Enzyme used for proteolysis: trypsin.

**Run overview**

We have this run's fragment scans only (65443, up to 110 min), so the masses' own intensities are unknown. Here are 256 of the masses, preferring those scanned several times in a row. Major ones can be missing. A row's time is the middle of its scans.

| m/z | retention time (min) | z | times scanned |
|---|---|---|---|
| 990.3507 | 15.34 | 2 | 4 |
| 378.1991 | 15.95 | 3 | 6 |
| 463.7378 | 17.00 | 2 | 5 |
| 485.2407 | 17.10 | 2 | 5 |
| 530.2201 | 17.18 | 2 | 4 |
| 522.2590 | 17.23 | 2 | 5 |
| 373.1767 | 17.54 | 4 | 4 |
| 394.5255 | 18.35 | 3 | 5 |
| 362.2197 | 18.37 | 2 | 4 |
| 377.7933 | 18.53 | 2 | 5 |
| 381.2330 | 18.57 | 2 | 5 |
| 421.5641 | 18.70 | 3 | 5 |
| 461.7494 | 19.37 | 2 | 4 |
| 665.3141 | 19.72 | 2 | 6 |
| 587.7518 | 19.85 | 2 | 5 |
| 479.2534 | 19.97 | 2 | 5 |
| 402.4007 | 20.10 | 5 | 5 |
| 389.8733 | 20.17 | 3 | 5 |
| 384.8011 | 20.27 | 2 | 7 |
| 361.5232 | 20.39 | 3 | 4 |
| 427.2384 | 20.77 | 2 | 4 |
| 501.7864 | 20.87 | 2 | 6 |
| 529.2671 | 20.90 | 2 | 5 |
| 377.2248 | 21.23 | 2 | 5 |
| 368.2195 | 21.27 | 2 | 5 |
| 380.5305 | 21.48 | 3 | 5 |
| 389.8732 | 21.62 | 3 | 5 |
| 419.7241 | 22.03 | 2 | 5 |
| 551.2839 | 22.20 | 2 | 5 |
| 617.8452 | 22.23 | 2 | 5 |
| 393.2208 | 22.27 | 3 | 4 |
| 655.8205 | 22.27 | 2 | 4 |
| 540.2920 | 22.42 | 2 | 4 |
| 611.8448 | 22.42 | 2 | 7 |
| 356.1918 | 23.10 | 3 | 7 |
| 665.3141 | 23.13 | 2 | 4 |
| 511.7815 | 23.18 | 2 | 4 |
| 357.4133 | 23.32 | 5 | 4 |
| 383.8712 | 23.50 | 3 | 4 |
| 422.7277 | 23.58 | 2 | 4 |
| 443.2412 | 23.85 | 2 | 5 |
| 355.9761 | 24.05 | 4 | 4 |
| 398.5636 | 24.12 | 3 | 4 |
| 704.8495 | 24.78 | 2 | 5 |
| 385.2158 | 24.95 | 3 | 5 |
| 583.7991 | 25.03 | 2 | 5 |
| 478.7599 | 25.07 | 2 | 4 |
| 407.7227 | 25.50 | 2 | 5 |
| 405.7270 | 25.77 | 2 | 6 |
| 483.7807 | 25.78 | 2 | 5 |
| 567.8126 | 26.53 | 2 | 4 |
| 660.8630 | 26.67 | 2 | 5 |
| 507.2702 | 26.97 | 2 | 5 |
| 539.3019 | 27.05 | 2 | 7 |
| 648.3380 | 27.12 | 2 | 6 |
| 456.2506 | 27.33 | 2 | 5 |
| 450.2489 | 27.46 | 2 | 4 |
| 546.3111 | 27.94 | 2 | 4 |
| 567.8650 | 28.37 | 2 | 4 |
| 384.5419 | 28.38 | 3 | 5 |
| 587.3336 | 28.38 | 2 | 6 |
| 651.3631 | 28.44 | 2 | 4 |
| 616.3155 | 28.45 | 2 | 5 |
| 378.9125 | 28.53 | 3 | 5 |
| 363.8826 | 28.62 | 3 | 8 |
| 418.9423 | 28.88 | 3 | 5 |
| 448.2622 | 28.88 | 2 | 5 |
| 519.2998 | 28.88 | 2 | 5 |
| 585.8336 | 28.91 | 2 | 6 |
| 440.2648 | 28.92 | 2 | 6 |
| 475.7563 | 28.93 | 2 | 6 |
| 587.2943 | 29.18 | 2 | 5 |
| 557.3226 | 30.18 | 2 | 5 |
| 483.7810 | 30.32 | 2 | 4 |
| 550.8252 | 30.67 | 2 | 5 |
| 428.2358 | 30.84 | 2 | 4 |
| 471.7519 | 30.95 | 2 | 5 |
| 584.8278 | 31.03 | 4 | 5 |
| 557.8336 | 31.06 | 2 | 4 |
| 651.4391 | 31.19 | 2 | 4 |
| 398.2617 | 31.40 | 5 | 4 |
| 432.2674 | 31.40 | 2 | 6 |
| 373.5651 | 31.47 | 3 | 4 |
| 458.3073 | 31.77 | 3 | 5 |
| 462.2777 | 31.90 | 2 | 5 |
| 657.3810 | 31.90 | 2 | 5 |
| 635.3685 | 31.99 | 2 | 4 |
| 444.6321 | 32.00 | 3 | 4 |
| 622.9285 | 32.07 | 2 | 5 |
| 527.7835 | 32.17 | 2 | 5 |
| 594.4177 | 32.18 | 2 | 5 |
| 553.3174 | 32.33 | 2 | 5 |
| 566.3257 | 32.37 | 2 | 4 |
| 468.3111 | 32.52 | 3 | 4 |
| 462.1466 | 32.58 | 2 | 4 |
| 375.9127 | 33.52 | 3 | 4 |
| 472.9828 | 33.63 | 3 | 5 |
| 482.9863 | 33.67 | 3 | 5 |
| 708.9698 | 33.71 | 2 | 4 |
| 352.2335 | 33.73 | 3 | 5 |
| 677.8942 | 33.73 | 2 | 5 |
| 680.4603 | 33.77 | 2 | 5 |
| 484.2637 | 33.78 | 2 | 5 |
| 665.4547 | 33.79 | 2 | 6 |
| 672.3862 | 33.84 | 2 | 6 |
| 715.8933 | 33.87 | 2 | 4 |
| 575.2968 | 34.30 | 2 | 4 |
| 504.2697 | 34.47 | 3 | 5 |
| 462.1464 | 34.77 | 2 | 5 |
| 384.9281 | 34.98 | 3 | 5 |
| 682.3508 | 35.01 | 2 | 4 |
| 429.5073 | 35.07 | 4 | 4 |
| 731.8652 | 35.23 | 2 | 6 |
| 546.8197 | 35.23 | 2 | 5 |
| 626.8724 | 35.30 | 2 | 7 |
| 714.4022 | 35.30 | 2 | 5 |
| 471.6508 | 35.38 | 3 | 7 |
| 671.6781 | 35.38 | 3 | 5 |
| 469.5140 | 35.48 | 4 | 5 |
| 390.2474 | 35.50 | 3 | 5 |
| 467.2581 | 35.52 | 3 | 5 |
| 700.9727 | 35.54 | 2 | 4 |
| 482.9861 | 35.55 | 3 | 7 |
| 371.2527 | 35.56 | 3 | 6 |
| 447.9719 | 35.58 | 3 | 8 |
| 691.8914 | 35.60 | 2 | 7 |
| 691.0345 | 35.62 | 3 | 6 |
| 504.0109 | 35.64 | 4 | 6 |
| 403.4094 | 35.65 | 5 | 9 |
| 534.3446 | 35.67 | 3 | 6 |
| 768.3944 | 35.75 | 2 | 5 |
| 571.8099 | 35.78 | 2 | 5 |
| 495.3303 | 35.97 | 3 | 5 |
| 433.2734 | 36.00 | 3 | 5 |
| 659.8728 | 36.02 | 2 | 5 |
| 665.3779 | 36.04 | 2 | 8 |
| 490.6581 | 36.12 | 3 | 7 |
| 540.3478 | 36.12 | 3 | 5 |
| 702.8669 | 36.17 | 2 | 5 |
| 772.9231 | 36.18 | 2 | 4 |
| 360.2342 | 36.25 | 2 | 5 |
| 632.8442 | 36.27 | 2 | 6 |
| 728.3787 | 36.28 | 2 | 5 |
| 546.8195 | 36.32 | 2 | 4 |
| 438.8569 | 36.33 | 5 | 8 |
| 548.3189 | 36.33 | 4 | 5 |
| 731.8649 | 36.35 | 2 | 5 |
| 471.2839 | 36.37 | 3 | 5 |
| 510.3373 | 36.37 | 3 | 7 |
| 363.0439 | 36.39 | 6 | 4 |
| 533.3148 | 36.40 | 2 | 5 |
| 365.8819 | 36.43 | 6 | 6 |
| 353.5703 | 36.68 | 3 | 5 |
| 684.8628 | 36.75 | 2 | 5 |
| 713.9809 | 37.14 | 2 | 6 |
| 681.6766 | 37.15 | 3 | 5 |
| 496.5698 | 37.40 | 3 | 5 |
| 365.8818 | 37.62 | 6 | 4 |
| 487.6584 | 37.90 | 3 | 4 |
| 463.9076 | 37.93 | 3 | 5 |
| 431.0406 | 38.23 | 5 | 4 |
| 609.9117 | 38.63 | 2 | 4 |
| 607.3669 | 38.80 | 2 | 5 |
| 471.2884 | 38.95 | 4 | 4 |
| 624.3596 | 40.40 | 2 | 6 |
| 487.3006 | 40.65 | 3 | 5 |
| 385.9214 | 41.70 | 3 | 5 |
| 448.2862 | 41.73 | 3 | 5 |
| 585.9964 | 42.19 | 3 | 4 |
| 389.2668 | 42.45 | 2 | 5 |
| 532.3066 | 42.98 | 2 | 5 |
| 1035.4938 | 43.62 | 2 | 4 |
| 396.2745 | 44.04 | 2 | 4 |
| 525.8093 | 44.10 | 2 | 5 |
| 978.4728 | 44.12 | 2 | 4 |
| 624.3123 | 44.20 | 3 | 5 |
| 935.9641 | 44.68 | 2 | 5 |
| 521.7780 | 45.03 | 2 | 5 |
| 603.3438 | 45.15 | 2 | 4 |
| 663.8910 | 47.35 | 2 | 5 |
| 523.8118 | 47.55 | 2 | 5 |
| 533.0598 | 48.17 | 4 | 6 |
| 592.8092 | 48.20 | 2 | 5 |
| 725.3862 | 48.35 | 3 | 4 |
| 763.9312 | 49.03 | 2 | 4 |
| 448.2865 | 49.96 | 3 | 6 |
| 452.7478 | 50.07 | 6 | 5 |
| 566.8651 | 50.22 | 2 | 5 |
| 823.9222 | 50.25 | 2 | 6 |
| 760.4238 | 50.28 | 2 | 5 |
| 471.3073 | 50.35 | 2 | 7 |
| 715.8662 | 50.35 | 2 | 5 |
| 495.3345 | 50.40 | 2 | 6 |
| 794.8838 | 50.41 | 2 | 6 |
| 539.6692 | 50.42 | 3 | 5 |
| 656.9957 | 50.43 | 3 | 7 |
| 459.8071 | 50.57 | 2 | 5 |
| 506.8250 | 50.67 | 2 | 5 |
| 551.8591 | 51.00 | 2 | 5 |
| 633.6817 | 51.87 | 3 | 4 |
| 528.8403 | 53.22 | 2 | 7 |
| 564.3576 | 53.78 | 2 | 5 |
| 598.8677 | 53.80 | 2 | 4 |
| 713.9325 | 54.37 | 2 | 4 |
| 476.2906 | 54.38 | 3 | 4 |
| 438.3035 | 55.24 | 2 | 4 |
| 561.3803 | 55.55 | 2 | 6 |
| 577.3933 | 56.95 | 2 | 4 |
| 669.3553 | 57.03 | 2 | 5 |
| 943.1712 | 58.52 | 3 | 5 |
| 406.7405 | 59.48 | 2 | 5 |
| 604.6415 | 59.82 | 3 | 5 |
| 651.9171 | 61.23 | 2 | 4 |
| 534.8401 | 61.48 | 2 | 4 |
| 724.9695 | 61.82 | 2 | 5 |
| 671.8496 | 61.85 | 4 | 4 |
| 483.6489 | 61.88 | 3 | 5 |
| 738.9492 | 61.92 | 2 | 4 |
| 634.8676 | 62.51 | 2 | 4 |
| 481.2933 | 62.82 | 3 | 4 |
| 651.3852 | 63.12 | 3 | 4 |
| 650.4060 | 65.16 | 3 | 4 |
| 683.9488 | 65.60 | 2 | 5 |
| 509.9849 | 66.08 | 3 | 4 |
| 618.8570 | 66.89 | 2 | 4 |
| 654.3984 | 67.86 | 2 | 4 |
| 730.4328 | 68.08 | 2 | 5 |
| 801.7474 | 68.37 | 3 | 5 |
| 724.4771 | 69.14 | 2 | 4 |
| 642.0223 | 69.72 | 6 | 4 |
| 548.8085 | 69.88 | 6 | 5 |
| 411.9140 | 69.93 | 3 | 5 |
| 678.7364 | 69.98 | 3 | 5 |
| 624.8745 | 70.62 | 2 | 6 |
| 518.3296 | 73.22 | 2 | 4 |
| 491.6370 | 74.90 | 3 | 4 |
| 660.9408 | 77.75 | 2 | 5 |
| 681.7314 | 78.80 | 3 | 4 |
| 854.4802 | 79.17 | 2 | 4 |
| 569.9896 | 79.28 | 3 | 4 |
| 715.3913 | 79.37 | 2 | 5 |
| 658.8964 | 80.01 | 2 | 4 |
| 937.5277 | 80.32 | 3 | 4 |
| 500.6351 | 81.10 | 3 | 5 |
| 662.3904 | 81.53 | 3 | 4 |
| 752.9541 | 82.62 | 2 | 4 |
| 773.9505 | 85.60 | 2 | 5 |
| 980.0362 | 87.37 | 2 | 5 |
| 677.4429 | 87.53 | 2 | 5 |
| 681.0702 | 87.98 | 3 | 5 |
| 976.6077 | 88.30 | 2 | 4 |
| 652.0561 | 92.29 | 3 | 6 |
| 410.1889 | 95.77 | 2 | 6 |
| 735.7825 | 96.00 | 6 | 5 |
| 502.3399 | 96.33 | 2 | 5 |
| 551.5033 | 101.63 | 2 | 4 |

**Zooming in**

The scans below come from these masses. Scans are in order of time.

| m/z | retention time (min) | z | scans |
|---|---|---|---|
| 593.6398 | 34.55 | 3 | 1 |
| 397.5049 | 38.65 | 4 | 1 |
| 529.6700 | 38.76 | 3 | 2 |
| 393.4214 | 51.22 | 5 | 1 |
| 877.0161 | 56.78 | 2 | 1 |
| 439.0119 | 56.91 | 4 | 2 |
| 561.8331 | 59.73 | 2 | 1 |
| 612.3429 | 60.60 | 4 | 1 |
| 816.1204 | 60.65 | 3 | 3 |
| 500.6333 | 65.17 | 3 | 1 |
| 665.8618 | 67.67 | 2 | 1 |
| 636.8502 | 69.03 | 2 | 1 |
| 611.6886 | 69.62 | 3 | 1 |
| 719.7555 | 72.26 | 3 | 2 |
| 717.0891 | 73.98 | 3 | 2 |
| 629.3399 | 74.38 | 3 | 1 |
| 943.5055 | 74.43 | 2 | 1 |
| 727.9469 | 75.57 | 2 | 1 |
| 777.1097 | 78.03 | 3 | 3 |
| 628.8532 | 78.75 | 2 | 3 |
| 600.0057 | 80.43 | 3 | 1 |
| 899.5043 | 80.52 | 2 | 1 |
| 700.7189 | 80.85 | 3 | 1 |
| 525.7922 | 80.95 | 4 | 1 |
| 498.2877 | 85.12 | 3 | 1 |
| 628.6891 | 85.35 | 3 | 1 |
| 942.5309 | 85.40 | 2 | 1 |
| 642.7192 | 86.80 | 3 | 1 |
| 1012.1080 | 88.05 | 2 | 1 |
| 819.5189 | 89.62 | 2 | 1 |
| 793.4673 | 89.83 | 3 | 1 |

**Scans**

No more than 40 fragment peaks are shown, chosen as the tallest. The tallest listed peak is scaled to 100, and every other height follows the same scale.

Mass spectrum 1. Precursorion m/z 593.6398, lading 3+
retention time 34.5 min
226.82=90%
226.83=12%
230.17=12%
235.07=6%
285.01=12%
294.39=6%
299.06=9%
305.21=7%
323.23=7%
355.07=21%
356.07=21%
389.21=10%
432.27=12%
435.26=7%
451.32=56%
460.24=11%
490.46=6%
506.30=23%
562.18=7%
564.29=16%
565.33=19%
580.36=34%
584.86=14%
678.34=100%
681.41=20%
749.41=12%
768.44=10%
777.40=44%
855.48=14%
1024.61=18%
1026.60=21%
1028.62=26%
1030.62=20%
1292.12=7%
Assigned peaks: int(M[+15.9949]S) (235.07); cleaved tag (305.21); y1 (451.32); b3 (564.29); y2 (580.36); b4 (678.34); y3 (681.41); a5 (749.41); y4 (768.44); b5 (777.40); y5 (855.48)
Ranking:
1. [+304.2071]-SGDNVM[+15.9949]SSTEK[+304.2071]	very strong, 99%

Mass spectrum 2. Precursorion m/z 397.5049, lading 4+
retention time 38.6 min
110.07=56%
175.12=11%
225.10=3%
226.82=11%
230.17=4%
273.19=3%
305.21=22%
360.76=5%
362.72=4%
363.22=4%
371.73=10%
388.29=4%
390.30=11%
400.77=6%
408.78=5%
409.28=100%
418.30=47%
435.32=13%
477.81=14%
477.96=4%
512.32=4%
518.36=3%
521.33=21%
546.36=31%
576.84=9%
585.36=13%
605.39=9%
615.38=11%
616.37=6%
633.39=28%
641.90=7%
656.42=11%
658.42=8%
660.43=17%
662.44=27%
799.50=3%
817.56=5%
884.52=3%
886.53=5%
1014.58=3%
Assigned peaks: imm H (110.07); y1 (175.12); int(SH) (225.10); y4(3+) (273.19); cleaved tag (305.21); y3(2+) (360.76); a1 (390.30); y4-17(2+) (400.77); y4(2+) (409.28); b1 (418.30); y5(2+) (477.81); y6-18(2+) (512.32); a2 (518.36); y6(2+) (521.33); b2 (546.36); y7-17(2+) (576.84); y7(2+) (585.36); a3 (605.39); b3-18 (615.38); b3-17 (616.37); b3 (633.39); y4 (817.56)
Ranking:
1. [+304.2071]-LQSHPLK[+304.2071]R	very strong, 99%

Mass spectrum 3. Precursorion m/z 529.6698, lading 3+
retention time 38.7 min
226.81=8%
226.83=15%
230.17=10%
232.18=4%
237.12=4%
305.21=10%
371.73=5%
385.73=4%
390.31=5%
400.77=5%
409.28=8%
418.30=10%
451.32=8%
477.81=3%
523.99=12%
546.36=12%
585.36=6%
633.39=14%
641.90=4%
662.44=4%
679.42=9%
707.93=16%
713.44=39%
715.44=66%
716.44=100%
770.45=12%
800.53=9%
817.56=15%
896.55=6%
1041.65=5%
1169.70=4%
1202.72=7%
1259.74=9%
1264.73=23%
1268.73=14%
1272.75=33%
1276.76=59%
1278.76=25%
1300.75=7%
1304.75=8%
The same neutral mass as scan 2, in a different charge state and at about the same time. Shared peaks include that scan's b1, b2, b3, y4, y4(2+), y5(2+) and y7(2+).
Assigned peaks: cleaved tag (305.21); b4(2+) (385.73); a1 (390.31); y4-17(2+) (400.77); y4(2+) (409.28); b1 (418.30); y5(2+) (477.81); precursor-17(3+) (523.99); b2 (546.36); y7(2+) (585.36); b3 (633.39); b4 (770.45); y4-17 (800.53); y4 (817.56); y6 (1041.65); y7 (1169.70)
Ranking:
1. [+304.2071]-LQSHPLK[+304.2071]R	very strong, 99%

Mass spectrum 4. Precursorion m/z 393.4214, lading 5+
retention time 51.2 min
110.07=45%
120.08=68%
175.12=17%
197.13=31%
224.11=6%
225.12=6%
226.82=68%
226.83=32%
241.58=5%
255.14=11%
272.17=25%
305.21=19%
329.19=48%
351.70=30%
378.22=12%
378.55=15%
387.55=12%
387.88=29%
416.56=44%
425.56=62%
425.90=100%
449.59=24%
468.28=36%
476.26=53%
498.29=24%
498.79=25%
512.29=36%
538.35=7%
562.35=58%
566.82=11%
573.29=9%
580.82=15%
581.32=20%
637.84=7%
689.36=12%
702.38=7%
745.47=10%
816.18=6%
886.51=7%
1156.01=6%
Assigned peaks: imm H (110.07); imm F (120.08); y1 (175.12); y2-17 (255.14); y2 (272.17); cleaved tag (305.21); y3 (329.19); b3(2+) (351.70); b7(3+) (387.55); b7(3+) 13C (387.88); b8(3+) (425.56); b8(3+) 13C (425.90); b1 (468.28); y4 (476.26); b6(2+) (512.29); b7(2+) (580.82); b7(2+) 13C (581.32); b8(2+) (637.84); b3 (702.38); b5 (886.51)
Ranking:
1. [+304.2071]-YPHLAHHNVLFGPR picked at isotope +1	very strong, 99%

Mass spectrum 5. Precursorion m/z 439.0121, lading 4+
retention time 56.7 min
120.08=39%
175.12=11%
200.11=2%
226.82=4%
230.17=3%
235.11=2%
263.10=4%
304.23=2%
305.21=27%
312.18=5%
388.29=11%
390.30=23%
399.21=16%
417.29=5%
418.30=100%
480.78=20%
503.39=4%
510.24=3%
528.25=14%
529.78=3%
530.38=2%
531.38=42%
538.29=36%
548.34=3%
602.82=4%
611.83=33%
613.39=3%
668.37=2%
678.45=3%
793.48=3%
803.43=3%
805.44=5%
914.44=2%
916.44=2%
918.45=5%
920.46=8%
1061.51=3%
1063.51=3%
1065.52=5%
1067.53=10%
Assigned peaks: imm F (120.08); y1 (175.12); y3(2+) (200.11); int(FD-28) (235.11); int(FD) (263.10); cleaved tag (305.21); y2 (312.18); a1 (390.30); y3 (399.21); b1 (418.30); y5(2+) (480.78); a2 (503.39); y4-18 (510.24); y4 (528.25); y6-17(2+) (529.78); b2 (531.38); y6(2+) (538.29); int(DK[+304.2071]) (548.34); y7-18(2+) (602.82); y7(2+) (611.83); b5(2+) (613.39); y8(2+) (668.37); b3 (678.45); b4 (793.48)
Ranking:
1. [+304.2071]-LIFDK[+304.2071]ESHR	very strong, 99%

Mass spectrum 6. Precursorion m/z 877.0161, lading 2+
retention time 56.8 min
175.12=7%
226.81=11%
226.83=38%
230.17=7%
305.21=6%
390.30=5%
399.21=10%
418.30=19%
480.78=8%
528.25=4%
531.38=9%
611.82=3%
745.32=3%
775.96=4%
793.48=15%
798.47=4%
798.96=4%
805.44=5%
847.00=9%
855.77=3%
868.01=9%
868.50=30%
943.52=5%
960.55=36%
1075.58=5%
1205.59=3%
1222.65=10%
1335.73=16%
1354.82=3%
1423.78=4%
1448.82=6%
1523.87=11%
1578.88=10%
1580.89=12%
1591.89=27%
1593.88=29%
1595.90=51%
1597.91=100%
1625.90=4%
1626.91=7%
The same neutral mass as scan 5, in a different charge state and at about the same time. Shared peaks include scan 5's b1, b2, b4, y1, y3, y4, y5(2+) and y7(2+).
Assigned peaks: y1 (175.12); cleaved tag (305.21); a1 (390.30); y3 (399.21); b1 (418.30); y5(2+) (480.78); y4 (528.25); b2 (531.38); y7(2+) (611.82); b4 (793.48); precursor-18(2+) (868.01); precursor-17(2+) (868.50); y5-17 (943.52); y5 (960.55); y6 (1075.58); y7 (1222.65); y8 (1335.73); b6 (1354.82)
Ranking:
1. [+304.2071]-LIFDK[+304.2071]ESHR	very strong, 99%

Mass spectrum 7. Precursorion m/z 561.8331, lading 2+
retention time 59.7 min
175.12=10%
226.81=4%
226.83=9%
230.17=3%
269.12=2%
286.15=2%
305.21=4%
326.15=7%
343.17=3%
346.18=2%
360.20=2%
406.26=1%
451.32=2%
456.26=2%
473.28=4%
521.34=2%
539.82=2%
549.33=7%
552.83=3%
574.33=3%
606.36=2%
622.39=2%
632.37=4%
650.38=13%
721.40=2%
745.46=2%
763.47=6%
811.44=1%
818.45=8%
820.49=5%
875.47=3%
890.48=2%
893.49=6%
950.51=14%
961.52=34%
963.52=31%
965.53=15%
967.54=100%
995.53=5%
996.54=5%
Assigned peaks: y1 (175.12); y2-17 (286.15); cleaved tag (305.21); y3-17 (343.17); y3 (360.20); y4-17 (456.26); y4 (473.28); a2 (521.34); b2 (549.33); precursor-18(2+) (552.83); y5 (574.33); a3 (622.39); b3-18 (632.37); b3 (650.38); y6 (721.40); b4-18 (745.46); b4 (763.47); b5 (820.49)
Ranking:
1. [+304.2071]-PFTLGQR	very strong, 99%

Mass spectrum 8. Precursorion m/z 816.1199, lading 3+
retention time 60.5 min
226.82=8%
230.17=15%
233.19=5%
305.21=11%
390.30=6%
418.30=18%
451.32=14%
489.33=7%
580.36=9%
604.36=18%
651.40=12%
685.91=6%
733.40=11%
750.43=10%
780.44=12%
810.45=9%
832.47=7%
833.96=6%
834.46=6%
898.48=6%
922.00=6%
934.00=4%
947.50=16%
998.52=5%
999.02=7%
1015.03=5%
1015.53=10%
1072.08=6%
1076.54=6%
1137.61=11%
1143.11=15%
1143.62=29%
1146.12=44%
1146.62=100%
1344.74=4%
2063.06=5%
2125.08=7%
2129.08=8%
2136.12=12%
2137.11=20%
Assigned peaks: cleaved tag (305.21); a1 (390.30); b1 (418.30); y1 (451.32); b2 (489.33); y2 (580.36); b3 (604.36); y3 (651.40); y7(2+) (685.91); b4 (733.40); y8(2+) (750.43); y4 (780.44); precursor-17(3+) (810.45); b5 (832.47); b10(2+) (833.96); b10(2+) 13C (834.46); b11(2+) (898.48); y11(2+) (922.00); b12(2+) (934.00); b6 (947.50); b13(2+) (998.52); b13(2+) 13C (999.02); y13(2+) (1015.03); y13(2+) 13C (1015.53); b7 (1076.54)
Ranking:
1. [+304.2071]-LADEVDESAK[+304.2071]EAEK[+304.2071]	very strong, 99%

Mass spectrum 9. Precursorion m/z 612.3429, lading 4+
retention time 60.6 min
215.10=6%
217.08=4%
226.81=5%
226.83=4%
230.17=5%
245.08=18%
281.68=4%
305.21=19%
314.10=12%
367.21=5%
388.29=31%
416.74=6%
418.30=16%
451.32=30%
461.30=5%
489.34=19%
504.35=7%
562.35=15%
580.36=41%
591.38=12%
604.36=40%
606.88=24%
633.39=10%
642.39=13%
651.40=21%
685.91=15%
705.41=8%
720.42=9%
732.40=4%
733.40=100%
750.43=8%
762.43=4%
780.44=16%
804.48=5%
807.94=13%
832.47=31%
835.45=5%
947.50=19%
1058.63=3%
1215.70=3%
Same neutral mass as scan 8, at another charge and at about the same time. Shared peaks include scan 8's b5, b6, y1, y2, y3, y4, y7(2+) and y8(2+).
Assigned peaks: int(VD) (215.10); int(ES) (217.08); int(DE) (245.08); y2-18(2+) (281.68); cleaved tag (305.21); b1 (418.30); y1 (451.32); b2 (489.34); int(AK[+304.2071]) (504.35); y2-18 (562.35); y2 (580.36); int(SAK[+304.2071]) (591.38); b3 (604.36); y5(2+) (606.88); y3-18 (633.39); y6(2+) (642.39); y3 (651.40); y7(2+) (685.91); a4 (705.41); int(ESAK[+304.2071]) (720.42); b4 (733.40); y8(2+) (750.43); y4-18 (762.43); y4 (780.44); a5 (804.48); y9(2+) (807.94); b5 (832.47); b6 (947.50)
Ranking:
1. [+304.2071]-LADEVDESAK[+304.2071]EAEK[+304.2071]	very strong, 99%

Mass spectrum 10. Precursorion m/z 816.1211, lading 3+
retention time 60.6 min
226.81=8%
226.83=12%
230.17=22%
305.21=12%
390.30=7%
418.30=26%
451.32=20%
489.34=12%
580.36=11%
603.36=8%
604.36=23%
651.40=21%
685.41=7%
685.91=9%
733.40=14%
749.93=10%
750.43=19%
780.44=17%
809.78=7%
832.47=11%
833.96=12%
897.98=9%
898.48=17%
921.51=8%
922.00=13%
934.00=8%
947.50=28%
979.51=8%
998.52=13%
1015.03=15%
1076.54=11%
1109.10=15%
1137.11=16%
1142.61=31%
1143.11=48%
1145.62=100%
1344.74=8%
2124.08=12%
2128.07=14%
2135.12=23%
The same neutral mass as scan 9, at another charge and at about the same time. Shared peaks include that scan's b5, b6, y1, y2, y3, y4, y7(2+) and y8(2+).
Assigned peaks: cleaved tag (305.21); a1 (390.30); b1 (418.30); y1 (451.32); b2 (489.34); y2 (580.36); b3 (604.36); y3 (651.40); y7(2+) (685.91); b4 (733.40); y8(2+) (750.43); y4 (780.44); b5 (832.47); b10(2+) (833.96); b11(2+) (898.48); y11(2+) (922.00); b12(2+) (934.00); b6 (947.50); y12(2+) (979.51); b13(2+) (998.52); y13(2+) (1015.03); b7 (1076.54)
Ranking:
1. [+304.2071]-LADEVDESAK[+304.2071]EAEK[+304.2071]	very strong, 99%

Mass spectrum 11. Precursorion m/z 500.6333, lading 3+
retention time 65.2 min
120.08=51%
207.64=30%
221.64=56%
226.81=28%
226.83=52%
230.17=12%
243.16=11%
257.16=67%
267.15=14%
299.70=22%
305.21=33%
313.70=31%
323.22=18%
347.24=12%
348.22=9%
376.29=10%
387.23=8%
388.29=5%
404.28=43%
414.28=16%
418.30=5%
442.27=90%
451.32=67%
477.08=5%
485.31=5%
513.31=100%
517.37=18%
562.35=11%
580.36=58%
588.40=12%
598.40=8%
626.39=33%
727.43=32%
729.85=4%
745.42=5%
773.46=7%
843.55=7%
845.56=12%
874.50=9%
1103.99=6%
Assigned peaks: imm F (120.08); b1(2+) (221.64); b2(2+) (257.16); cleaved tag (305.21); b3(2+) (313.70); b4(2+) (387.23); a1 (414.28); b1 (442.27); y1 (451.32); a2 (485.31); b2 (513.31); y2-18 (562.35); y2 (580.36); a3 (598.40); b3 (626.39); y3 (727.43); b4 (773.46); y4 (874.50)
Ranking:
1. [+304.2071]-HALFFEK[+304.2071]	very strong, 99%

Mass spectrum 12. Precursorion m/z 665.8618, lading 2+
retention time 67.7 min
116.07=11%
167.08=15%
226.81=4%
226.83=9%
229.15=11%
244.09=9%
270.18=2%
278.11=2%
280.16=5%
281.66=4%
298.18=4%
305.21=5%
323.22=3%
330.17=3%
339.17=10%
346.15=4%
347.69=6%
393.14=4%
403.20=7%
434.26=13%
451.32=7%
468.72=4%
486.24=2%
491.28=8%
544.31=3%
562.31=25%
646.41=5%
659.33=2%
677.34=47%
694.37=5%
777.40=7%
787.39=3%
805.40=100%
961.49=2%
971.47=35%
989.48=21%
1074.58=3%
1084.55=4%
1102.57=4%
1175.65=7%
Assigned peaks: y1 (116.07); y2 (229.15); int(DQ) (244.09); int(PSI-18) (280.16); int(PSI) (298.18); cleaved tag (305.21); b1 (434.26); b2 (491.28); b3-18 (544.31); b3 (562.31); b4-18 (659.33); b4 (677.34); a5 (777.40); b5-18 (787.39); b5 (805.40); a7 (961.49); b7-18 (971.47); b7 (989.48); a8 (1074.58); b8-18 (1084.55); b8 (1102.57)
Ranking:
1. [+304.2071]-EGADQPSILP	very strong, 99%

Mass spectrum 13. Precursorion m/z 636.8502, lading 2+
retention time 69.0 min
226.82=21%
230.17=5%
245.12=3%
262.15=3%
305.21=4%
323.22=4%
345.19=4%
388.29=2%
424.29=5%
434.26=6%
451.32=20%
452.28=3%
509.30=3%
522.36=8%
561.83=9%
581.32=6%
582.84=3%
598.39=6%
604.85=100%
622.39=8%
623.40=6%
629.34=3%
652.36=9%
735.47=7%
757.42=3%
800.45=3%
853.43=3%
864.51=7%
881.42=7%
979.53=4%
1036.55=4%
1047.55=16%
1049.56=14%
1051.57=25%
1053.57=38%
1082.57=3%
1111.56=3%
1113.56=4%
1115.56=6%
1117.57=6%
Assigned peaks: y2-17 (245.12); y2 (262.15); cleaved tag (305.21); y3-64 (345.19); a1 (424.29); b1 (452.28); b2 (509.30); precursor-64(2+) (604.85); b3 (622.39); b4 (735.47); y7-64 (757.42); b5 (864.51)
Ranking:
1. [+304.2071]-FGLLEM[+15.9949]SR	strong, 90%

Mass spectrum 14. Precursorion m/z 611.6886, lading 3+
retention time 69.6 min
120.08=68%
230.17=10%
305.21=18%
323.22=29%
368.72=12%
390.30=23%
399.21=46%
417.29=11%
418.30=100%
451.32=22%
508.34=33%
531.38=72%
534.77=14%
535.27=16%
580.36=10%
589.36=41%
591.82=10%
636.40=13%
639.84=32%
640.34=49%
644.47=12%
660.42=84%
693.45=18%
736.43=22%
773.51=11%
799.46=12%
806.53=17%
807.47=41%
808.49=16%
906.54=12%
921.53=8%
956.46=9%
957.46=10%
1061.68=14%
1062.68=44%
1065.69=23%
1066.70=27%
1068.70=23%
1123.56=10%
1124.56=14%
Assigned peaks: imm F (120.08); cleaved tag (305.21); y1 (451.32); y2 (508.34); b3 (589.36); y3 (636.40); b4 (736.43); y4 (799.46); b5 (807.47); b6 (906.54)
Ranking:
1. [+304.2071]-GLNFAVQYQGK[+304.2071]	strong, 95%

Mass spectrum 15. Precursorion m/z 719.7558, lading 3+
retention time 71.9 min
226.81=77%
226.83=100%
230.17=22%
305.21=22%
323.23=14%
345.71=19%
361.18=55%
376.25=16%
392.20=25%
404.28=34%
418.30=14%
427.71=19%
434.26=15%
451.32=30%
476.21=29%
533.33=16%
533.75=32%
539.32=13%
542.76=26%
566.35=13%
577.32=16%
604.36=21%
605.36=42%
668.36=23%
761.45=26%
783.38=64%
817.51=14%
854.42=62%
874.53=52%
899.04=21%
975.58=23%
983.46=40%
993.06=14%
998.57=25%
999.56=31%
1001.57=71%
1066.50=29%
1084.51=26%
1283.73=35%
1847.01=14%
Assigned peaks: cleaved tag (305.21); y3 (361.18); y4 (476.21); b3 (577.32); b5 (761.45); b6 (874.53); b11(2+) (899.04); y8 (1283.73)
Ranking:
1. [+304.2071]-SANIALVLYK[+304.2071]DGER	strong, 90%

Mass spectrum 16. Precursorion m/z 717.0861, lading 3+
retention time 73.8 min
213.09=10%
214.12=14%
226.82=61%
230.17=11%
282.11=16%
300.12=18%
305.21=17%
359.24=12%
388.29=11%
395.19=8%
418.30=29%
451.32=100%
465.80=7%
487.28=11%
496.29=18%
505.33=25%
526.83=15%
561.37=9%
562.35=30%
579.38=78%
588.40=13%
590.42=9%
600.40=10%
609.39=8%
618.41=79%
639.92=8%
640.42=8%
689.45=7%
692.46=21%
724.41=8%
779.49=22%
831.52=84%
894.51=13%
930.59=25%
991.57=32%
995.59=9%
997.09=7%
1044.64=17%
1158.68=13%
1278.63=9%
Assigned peaks: int(PD) (213.09); int(VN) (214.12); int(PDS-18) (282.11); int(PDS) (300.12); cleaved tag (305.21); b1 (418.30); y1 (451.32); y6-18(2+) (487.28); y6(2+) (496.29); b2 (505.33); y2-18 (561.37); y2-17 (562.35); y2 (579.38); a3 (590.42); b3-18 (600.40); b3 (618.41); y3 (692.46); y4 (779.49); b5 (831.52); y5 (894.51); b6 (930.59); y6 (991.57); b7 (1044.64); b8 (1158.68)
Ranking:
1. [+304.2071]-LSLVNVNNPDSLQK[+304.2071]	very strong, 99%

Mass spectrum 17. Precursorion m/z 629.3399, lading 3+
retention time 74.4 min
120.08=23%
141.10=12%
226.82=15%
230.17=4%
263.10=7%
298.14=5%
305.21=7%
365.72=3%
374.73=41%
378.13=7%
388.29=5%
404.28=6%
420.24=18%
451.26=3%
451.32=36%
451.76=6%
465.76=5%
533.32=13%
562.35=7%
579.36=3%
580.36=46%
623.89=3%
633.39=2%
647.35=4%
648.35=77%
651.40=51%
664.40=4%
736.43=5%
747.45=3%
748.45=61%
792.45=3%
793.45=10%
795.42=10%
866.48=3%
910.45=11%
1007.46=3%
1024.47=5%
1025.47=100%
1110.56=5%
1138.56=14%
Assigned peaks: imm F (120.08); int(DF) (263.10); int(PAE) (298.14); cleaved tag (305.21); y4-18(2+) (365.72); y4(2+) (374.73); int(DFD) (378.13); b1 (420.24); y1 (451.32); b2 (533.32); y2-18 (562.35); y2 (580.36); y3-18 (633.39); b3 (648.35); y3 (651.40); y4 (748.45); b4 (795.42); b5 (910.45); b6-18 (1007.46); b6 (1025.47); a7 (1110.56); b7 (1138.56)
Ranking:
1. [+304.2071]-DLDFDDLPAEK[+304.2071]	very strong, 99%

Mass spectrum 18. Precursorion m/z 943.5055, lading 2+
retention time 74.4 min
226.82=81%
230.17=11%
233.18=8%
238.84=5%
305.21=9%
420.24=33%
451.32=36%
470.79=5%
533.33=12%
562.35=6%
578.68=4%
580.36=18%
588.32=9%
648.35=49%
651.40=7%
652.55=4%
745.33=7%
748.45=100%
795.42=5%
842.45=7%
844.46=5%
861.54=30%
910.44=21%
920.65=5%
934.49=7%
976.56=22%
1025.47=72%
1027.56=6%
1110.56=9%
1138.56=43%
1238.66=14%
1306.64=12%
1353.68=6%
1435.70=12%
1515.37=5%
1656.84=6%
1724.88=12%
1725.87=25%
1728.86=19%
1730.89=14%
The same neutral mass as scan 17, in a different charge state and at about the same time. Shared peaks include scan 17's b4, b5, b6, b7, y1, y2, y3 and y4.
Assigned peaks: cleaved tag (305.21); b1 (420.24); y1 (451.32); b2 (533.33); y2-18 (562.35); y2 (580.36); b3 (648.35); y3 (651.40); y4 (748.45); b4 (795.42); y5 (861.54); b5 (910.44); precursor-18(2+) (934.49); y6 (976.56); b6 (1025.47); a7 (1110.56); b7 (1138.56); y8 (1238.66); b9 (1306.64); y9 (1353.68); b10 (1435.70)
Ranking:
1. [+304.2071]-DLDFDDLPAEK[+304.2071]	very strong, 99%

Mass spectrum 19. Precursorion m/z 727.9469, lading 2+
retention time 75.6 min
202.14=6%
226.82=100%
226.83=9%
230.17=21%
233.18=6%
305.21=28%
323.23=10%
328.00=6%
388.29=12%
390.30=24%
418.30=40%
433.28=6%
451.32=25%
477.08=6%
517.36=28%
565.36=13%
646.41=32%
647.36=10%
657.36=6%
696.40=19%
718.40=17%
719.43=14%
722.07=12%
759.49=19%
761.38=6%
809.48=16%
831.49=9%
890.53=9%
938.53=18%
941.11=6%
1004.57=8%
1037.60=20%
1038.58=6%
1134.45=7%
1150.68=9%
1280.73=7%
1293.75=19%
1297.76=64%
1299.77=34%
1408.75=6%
Assigned peaks: cleaved tag (305.21); a1 (390.30); b1 (418.30); y1 (451.32); b2 (517.36); y2 (565.36); b3 (646.41); y3 (696.40); precursor-17(2+) (719.43); b4 (759.49); y4 (809.48); b5 (890.53); y5 (938.53); b6 (1004.57); y6 (1037.60)
Ranking:
1. [+304.2071]-IVELMNK[+304.2071]	very strong, 99%

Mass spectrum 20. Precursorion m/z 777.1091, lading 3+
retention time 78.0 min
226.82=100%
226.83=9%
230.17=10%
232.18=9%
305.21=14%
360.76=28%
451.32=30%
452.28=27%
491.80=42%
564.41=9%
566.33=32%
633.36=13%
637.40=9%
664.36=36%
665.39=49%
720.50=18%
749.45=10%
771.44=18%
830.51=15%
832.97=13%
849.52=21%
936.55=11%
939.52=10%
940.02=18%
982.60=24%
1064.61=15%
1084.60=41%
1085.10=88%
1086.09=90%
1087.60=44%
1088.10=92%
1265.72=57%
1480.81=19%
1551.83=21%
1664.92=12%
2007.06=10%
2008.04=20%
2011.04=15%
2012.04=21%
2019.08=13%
Assigned peaks: cleaved tag (305.21); y3(2+) (360.76); y1 (451.32); b1 (452.28); y5(2+) (491.80); y2 (564.41); b2 (566.33); y8(2+) (633.36); a3 (637.40); b3 (665.39); y3 (720.50); precursor-17(3+) (771.44); y12(2+) (832.97); b5 (849.52); b6 (936.55); y14(2+) (939.52); y14(2+) 13C (940.02); y5 (982.60); b7 (1064.61); y8 (1265.72); y10 (1480.81); y12 (1664.92)
Ranking:
1. [+304.2071]-FNVLASQPADFDRIK[+304.2071]	very strong, 99%

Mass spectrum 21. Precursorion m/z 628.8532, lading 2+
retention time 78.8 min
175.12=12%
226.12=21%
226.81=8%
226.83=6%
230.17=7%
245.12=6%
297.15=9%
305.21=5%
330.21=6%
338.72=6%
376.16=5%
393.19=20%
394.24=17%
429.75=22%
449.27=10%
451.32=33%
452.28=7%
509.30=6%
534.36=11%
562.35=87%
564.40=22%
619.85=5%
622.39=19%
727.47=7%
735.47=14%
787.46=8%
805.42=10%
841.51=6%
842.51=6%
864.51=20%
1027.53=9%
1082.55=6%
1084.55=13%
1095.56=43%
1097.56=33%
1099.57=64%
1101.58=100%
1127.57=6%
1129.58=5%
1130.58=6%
Relative to scan 13, the neutral mass is about 15.99 Da lighter. Shared peaks include scan 13's b1, b2, b3, b4 and b5.
Assigned peaks: y1 (175.12); y2-17 (245.12); cleaved tag (305.21); y3-17 (376.16); y3 (393.19); b1 (452.28); b2 (509.30); precursor-18(2+) (619.85); b3 (622.39); b4 (735.47); y7 (805.42); b5 (864.51)
Ranking:
1. [+304.2071]-FGLLEMSR	very strong, 99%
Probable second peptide in the scan: [+304.2071]-SGLPQAALNYIK[+304.2071] (3+), giving b2 (449.27); y1 (451.32); b3 (562.35); y2 (564.40); y3 (727.47); b5 (787.46); y4 (841.51)

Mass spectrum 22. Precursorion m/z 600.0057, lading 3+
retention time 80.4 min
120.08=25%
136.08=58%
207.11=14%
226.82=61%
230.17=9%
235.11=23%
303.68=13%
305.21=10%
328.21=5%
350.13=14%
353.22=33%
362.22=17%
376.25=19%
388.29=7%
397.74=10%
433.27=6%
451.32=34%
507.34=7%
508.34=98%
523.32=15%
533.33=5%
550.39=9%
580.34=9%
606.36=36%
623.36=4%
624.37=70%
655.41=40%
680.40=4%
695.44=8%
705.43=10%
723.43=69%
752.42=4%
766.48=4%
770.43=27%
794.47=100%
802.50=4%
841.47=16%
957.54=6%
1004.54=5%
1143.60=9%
Assigned peaks: imm F (120.08); imm Y (136.08); int(AY-28) (207.11); int(AY) (235.11); cleaved tag (305.21); y3(2+) (328.21); int(YAD) (350.13); b1 (376.25); y1 (451.32); y2 (508.34); b2 (523.32); b3-18 (606.36); b3 (624.37); y3 (655.41); a4 (695.44); b4-18 (705.43); b4 (723.43); y4-18 (752.42); a5 (766.48); y4 (770.43); b5 (794.47); y5 (841.47); b6 (957.54); y6 (1004.54); b8 (1143.60)
Ranking:
1. [+304.2071]-AFTVAYADFGK[+304.2071]	very strong, 99%

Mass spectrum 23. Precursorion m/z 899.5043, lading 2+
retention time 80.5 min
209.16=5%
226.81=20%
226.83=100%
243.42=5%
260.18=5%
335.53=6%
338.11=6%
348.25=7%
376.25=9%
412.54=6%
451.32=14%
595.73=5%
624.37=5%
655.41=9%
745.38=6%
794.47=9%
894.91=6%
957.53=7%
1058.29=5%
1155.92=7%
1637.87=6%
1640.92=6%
The same neutral mass as scan 22, at another charge and at about the same time. The peaks in common include that scan's b1, b3, b5, b6, y1 and y3.
Assigned peaks: a1 (348.25); b1 (376.25); y1 (451.32); b3 (624.37); y3 (655.41); b5 (794.47); b6 (957.53)
Ranking:
1. [+304.2071]-AFTVAYADFGK[+304.2071]	very strong, 99%

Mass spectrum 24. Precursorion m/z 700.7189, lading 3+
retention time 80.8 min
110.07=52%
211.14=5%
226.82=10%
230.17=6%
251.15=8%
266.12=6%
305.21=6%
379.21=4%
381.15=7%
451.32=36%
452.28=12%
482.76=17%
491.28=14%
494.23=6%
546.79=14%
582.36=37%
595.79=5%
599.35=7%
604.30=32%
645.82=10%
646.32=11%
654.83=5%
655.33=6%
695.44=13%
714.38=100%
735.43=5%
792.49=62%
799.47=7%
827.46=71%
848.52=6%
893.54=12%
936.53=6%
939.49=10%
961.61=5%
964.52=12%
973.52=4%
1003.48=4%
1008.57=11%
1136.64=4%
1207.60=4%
Assigned peaks: imm H (110.07); int(PL) (211.14); int(LH) (251.15); int(HQ) (266.12); cleaved tag (305.21); int(LHQ) (379.21); int(HQD) (381.15); y1 (451.32); b1 (452.28); b5(2+) (482.76); int(DLHQ) (494.23); b6(2+) (546.79); y2 (582.36); b7-17(2+) (595.79); b2 (599.35); b7(2+) (604.30); b8-18(2+) (645.82); b8-18(2+) 13C (646.32); b8(2+) (654.83); b8(2+) 13C (655.33); y3 (695.44); b3 (714.38); y4 (792.49); a4 (799.47); b4 (827.46); y5 (893.54); a5 (936.53); b5 (964.52); y6 (1008.57); y7 (1136.64); b7 (1207.60)
Ranking:
1. [+304.2071]-FFDLHQDTPLMK[+304.2071]	very strong, 99%
Probable second peptide in the scan: [+304.2071]-MVVTLIHPIAM[+15.9949]DDGLR (3+), giving b4 (735.43); b5 (848.52); b6 (961.61); y9 (1003.48)

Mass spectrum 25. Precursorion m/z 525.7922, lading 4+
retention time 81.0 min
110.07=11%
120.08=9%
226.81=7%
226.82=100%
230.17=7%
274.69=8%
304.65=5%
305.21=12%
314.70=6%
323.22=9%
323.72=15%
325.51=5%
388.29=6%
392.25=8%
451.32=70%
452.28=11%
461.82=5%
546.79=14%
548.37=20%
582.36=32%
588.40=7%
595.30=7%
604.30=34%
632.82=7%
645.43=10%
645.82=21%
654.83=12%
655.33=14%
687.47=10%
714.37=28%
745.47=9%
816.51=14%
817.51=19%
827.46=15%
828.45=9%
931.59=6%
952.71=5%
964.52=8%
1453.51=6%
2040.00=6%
Same neutral mass as scan 24, in a different charge state and at about the same time. The peaks in common include scan 24's b3, b4, b5, b6(2+), b7(2+), b8(2+), y1 and y2.
Assigned peaks: imm H (110.07); imm F (120.08); cleaved tag (305.21); y1 (451.32); b1 (452.28); b6(2+) (546.79); y2 (582.36); b7-18(2+) (595.30); b7(2+) (604.30); b8-18(2+) (645.82); b8(2+) (654.83); b8(2+) 13C (655.33); b3 (714.37); b4 (827.46); b5 (964.52)
Ranking:
1. [+304.2071]-FFDLHQDTPLMK[+304.2071]	very strong, 99%

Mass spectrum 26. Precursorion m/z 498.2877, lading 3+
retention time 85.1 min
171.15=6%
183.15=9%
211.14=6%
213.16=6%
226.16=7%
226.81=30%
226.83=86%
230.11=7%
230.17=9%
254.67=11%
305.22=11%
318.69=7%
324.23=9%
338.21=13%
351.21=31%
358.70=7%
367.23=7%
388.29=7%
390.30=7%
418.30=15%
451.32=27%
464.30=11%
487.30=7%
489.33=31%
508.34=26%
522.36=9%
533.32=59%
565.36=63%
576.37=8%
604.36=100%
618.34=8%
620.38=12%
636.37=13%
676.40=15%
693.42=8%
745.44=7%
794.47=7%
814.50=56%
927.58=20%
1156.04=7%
Assigned peaks: y1(2+) (226.16); y2(2+) (254.67); cleaved tag (305.22); y1 (451.32); y2 (508.34); y3 (565.36); y5-17 (676.40); y5 (693.42)
Ranking:
1. [+42.0106]-TPWLLFGAGGK[+304.2071]	weak, 45%
2. anything else	weak, 55%

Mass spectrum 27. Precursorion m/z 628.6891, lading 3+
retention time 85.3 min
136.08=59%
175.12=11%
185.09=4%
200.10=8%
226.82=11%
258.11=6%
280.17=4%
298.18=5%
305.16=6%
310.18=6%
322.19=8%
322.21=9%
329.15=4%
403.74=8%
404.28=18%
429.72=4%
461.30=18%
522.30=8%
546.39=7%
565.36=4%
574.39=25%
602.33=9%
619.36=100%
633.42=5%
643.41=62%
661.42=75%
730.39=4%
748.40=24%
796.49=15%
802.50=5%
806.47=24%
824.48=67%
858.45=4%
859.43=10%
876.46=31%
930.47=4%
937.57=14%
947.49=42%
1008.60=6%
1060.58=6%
Assigned peaks: imm Y (136.08); y1 (175.12); int(PS) (185.09); int(AQ) (200.10); int(QE) (258.11); int(PSI-18) (280.17); int(PSI) (298.18); y2-17 (305.16); y5(2+) (310.18); y2 (322.19); int(AQE) (329.15); b1 (404.28); y7-18(2+) (429.72); b2 (461.30); y4 (522.30); a3 (546.39); b3 (574.39); y5-17 (602.33); y5 (619.36); a4 (633.42); b4-18 (643.41); b4 (661.42); y6-18 (730.39); y6 (748.40); a5 (796.49); b5-18 (806.47); b5 (824.48); y7-18 (858.45); y7-17 (859.43); y7 (876.46); y8-17 (930.47); b6 (937.57); y8 (947.49); b7 (1008.60); y9 (1060.58)
Ranking:
1. [+304.2071]-VGLSYLAQEPSIFR	very strong, 99%

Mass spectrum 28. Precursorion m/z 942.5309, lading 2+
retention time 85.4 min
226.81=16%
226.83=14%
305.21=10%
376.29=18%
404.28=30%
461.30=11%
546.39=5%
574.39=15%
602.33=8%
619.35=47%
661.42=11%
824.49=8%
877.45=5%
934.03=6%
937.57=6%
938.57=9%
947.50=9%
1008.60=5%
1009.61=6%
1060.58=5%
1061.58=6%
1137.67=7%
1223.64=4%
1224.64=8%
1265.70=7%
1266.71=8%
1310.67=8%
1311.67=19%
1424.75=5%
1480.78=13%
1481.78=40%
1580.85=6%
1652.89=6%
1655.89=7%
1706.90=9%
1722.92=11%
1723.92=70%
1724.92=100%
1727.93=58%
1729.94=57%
The same neutral mass as scan 27, in a different charge state and at about the same time. Shared peaks include that scan's b3, b4, b5, b6, b7, y5, y8 and y9.
Assigned peaks: cleaved tag (305.21); a1 (376.29); b1 (404.28); b2 (461.30); a3 (546.39); b3 (574.39); y5-17 (602.33); y5 (619.35); b4 (661.42); b5 (824.49); b6 (937.57); y8 (947.50); b7 (1008.60); b7 13C (1009.61); y9 (1060.58); y9 13C (1061.58); y10 (1223.64); b9 (1265.70); b9 13C (1266.71); y11 (1310.67); y13 (1480.78)
Ranking:
1. [+304.2071]-VGLSYLAQEPSIFR	very strong, 99%

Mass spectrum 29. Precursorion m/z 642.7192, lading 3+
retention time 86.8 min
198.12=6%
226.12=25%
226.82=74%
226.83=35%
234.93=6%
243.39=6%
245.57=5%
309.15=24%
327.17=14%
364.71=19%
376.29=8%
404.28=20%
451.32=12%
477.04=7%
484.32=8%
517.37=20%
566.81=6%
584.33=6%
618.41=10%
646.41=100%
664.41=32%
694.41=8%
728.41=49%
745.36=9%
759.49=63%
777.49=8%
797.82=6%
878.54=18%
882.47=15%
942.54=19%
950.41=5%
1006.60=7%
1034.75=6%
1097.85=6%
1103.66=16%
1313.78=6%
Assigned peaks: int(PQ-28) (198.12); int(PQ) (226.12); int(PQT-18) (309.15); int(PQT) (327.17); y6(2+) (364.71); a1 (376.29); b1 (404.28); y4 (484.32); b2 (517.37); y10(2+) (584.33); a3 (618.41); b3 (646.41); y6-64 (664.41); y6 (728.41); b4 (759.49); y7-64 (777.49); y8-64 (878.54); y8 (942.54); y9-64 (1006.60); y10-64 (1103.66)
Ranking:
1. [+304.2071]-VLEIPQTLPM[+15.9949]LPVR	very strong, 99%

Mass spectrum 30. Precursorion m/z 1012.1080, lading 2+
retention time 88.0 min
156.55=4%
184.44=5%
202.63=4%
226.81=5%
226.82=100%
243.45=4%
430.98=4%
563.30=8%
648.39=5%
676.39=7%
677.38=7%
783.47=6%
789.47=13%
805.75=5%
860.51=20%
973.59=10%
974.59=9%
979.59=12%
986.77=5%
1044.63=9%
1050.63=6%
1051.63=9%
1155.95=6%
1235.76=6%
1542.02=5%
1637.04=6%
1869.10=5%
Assigned peaks: b2 (563.30); a3 (648.39); b3 (676.39); y4 (783.47); b4 (789.47); b5 (860.51); b6 (973.59); y6 (979.59); b7 (1044.63); y7 (1050.63)
Ranking:
1. [+304.2071]-EELLAIAPVFGQK[+304.2071]	very strong, 99%

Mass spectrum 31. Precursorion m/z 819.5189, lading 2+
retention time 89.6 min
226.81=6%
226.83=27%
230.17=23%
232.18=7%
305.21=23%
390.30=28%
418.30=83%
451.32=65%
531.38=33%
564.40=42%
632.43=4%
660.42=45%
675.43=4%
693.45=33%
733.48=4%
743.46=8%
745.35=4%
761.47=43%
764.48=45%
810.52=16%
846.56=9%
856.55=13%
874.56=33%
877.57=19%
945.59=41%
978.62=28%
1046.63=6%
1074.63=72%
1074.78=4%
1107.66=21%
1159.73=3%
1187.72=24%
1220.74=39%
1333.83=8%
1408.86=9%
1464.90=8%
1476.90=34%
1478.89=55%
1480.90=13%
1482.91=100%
Assigned peaks: cleaved tag (305.21); a1 (390.30); b1 (418.30); y1 (451.32); b2 (531.38); y2 (564.40); a3 (632.43); b3 (660.42); y3-18 (675.43); y3 (693.45); a4 (733.48); b4-18 (743.46); b4 (761.47); y4 (764.48); precursor-18(2+) (810.52); a5 (846.56); b5-18 (856.55); b5 (874.56); y5 (877.57); b6 (945.59); y6 (978.62); a7 (1046.63); b7 (1074.63); y7 (1107.66); a8 (1159.73); b8 (1187.72); y8 (1220.74)
Ranking:
1. [+304.2071]-ILETLAEIK[+304.2071]	very strong, 99%

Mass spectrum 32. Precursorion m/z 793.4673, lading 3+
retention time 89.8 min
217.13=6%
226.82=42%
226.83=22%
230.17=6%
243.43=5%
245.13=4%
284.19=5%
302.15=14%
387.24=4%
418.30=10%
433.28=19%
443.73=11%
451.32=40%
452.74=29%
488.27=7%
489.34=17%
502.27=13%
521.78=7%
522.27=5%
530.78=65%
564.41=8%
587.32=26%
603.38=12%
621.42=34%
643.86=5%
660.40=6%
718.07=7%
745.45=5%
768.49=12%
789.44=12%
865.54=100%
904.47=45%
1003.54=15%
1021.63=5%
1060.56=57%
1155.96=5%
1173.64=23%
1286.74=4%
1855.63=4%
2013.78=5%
Assigned peaks: int(PF-28) (217.13); int(PF) (245.13); int(GLL) (284.19); int(PFG) (302.15); b1 (418.30); y5(2+) (433.28); y1 (451.32); b2 (489.34); y2 (564.41); b3 (603.38); y3 (621.42); b4 (660.40); y4 (768.49); b5 (789.44); y5 (865.54); b6 (904.47); b7 (1003.54); y7 (1021.63); b8 (1060.56); b9 (1173.64)
Ranking:
1. [+304.2071]-IANGEDVGLLAGVPFGIK[+304.2071]	very strong, 99%

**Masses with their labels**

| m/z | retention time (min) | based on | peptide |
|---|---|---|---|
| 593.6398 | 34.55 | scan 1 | [+304.2071]-SGDNVM[+15.9949]SSTEK[+304.2071] |
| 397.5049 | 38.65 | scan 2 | [+304.2071]-LQSHPLK[+304.2071]R |
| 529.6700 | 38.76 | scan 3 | [+304.2071]-LQSHPLK[+304.2071]R |
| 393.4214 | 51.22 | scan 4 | [+304.2071]-YPHLAHHNVLFGPR picked at isotope +1 |
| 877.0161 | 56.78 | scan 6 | [+304.2071]-LIFDK[+304.2071]ESHR |
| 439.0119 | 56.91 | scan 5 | [+304.2071]-LIFDK[+304.2071]ESHR |
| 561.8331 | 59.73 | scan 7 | [+304.2071]-PFTLGQR |
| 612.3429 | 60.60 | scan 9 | [+304.2071]-LADEVDESAK[+304.2071]EAEK[+304.2071] |
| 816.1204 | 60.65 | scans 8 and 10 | [+304.2071]-LADEVDESAK[+304.2071]EAEK[+304.2071] |
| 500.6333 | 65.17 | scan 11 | [+304.2071]-HALFFEK[+304.2071] |
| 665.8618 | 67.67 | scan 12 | [+304.2071]-EGADQPSILP |
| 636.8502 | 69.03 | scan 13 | [+304.2071]-FGLLEM[+15.9949]SR |
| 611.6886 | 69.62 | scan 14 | [+304.2071]-GLNFAVQYQGK[+304.2071] |
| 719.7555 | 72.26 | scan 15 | [+304.2071]-SANIALVLYK[+304.2071]DGER |
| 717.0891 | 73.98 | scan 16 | [+304.2071]-LSLVNVNNPDSLQK[+304.2071] |
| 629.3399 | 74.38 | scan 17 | [+304.2071]-DLDFDDLPAEK[+304.2071] |
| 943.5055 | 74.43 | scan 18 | [+304.2071]-DLDFDDLPAEK[+304.2071] |
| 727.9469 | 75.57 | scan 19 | [+304.2071]-IVELMNK[+304.2071] |
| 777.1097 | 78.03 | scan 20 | [+304.2071]-FNVLASQPADFDRIK[+304.2071] |
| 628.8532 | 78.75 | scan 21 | [+304.2071]-FGLLEMSR |
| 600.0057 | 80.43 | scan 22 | [+304.2071]-AFTVAYADFGK[+304.2071] |
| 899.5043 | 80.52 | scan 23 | [+304.2071]-AFTVAYADFGK[+304.2071] |
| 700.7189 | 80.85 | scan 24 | [+304.2071]-FFDLHQDTPLMK[+304.2071] |
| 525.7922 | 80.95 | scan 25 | [+304.2071]-FFDLHQDTPLMK[+304.2071] |
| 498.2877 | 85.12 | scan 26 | [+42.0106]-TPWLLFGAGGK[+304.2071] (only a guess) |
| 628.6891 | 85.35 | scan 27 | [+304.2071]-VGLSYLAQEPSIFR |
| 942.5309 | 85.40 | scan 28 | [+304.2071]-VGLSYLAQEPSIFR |
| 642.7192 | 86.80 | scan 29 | [+304.2071]-VLEIPQTLPM[+15.9949]LPVR |
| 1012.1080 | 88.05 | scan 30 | [+304.2071]-EELLAIAPVFGQK[+304.2071] |
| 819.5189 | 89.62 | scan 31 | [+304.2071]-ILETLAEIK[+304.2071] |
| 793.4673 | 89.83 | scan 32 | [+304.2071]-IANGEDVGLLAGVPFGIK[+304.2071] |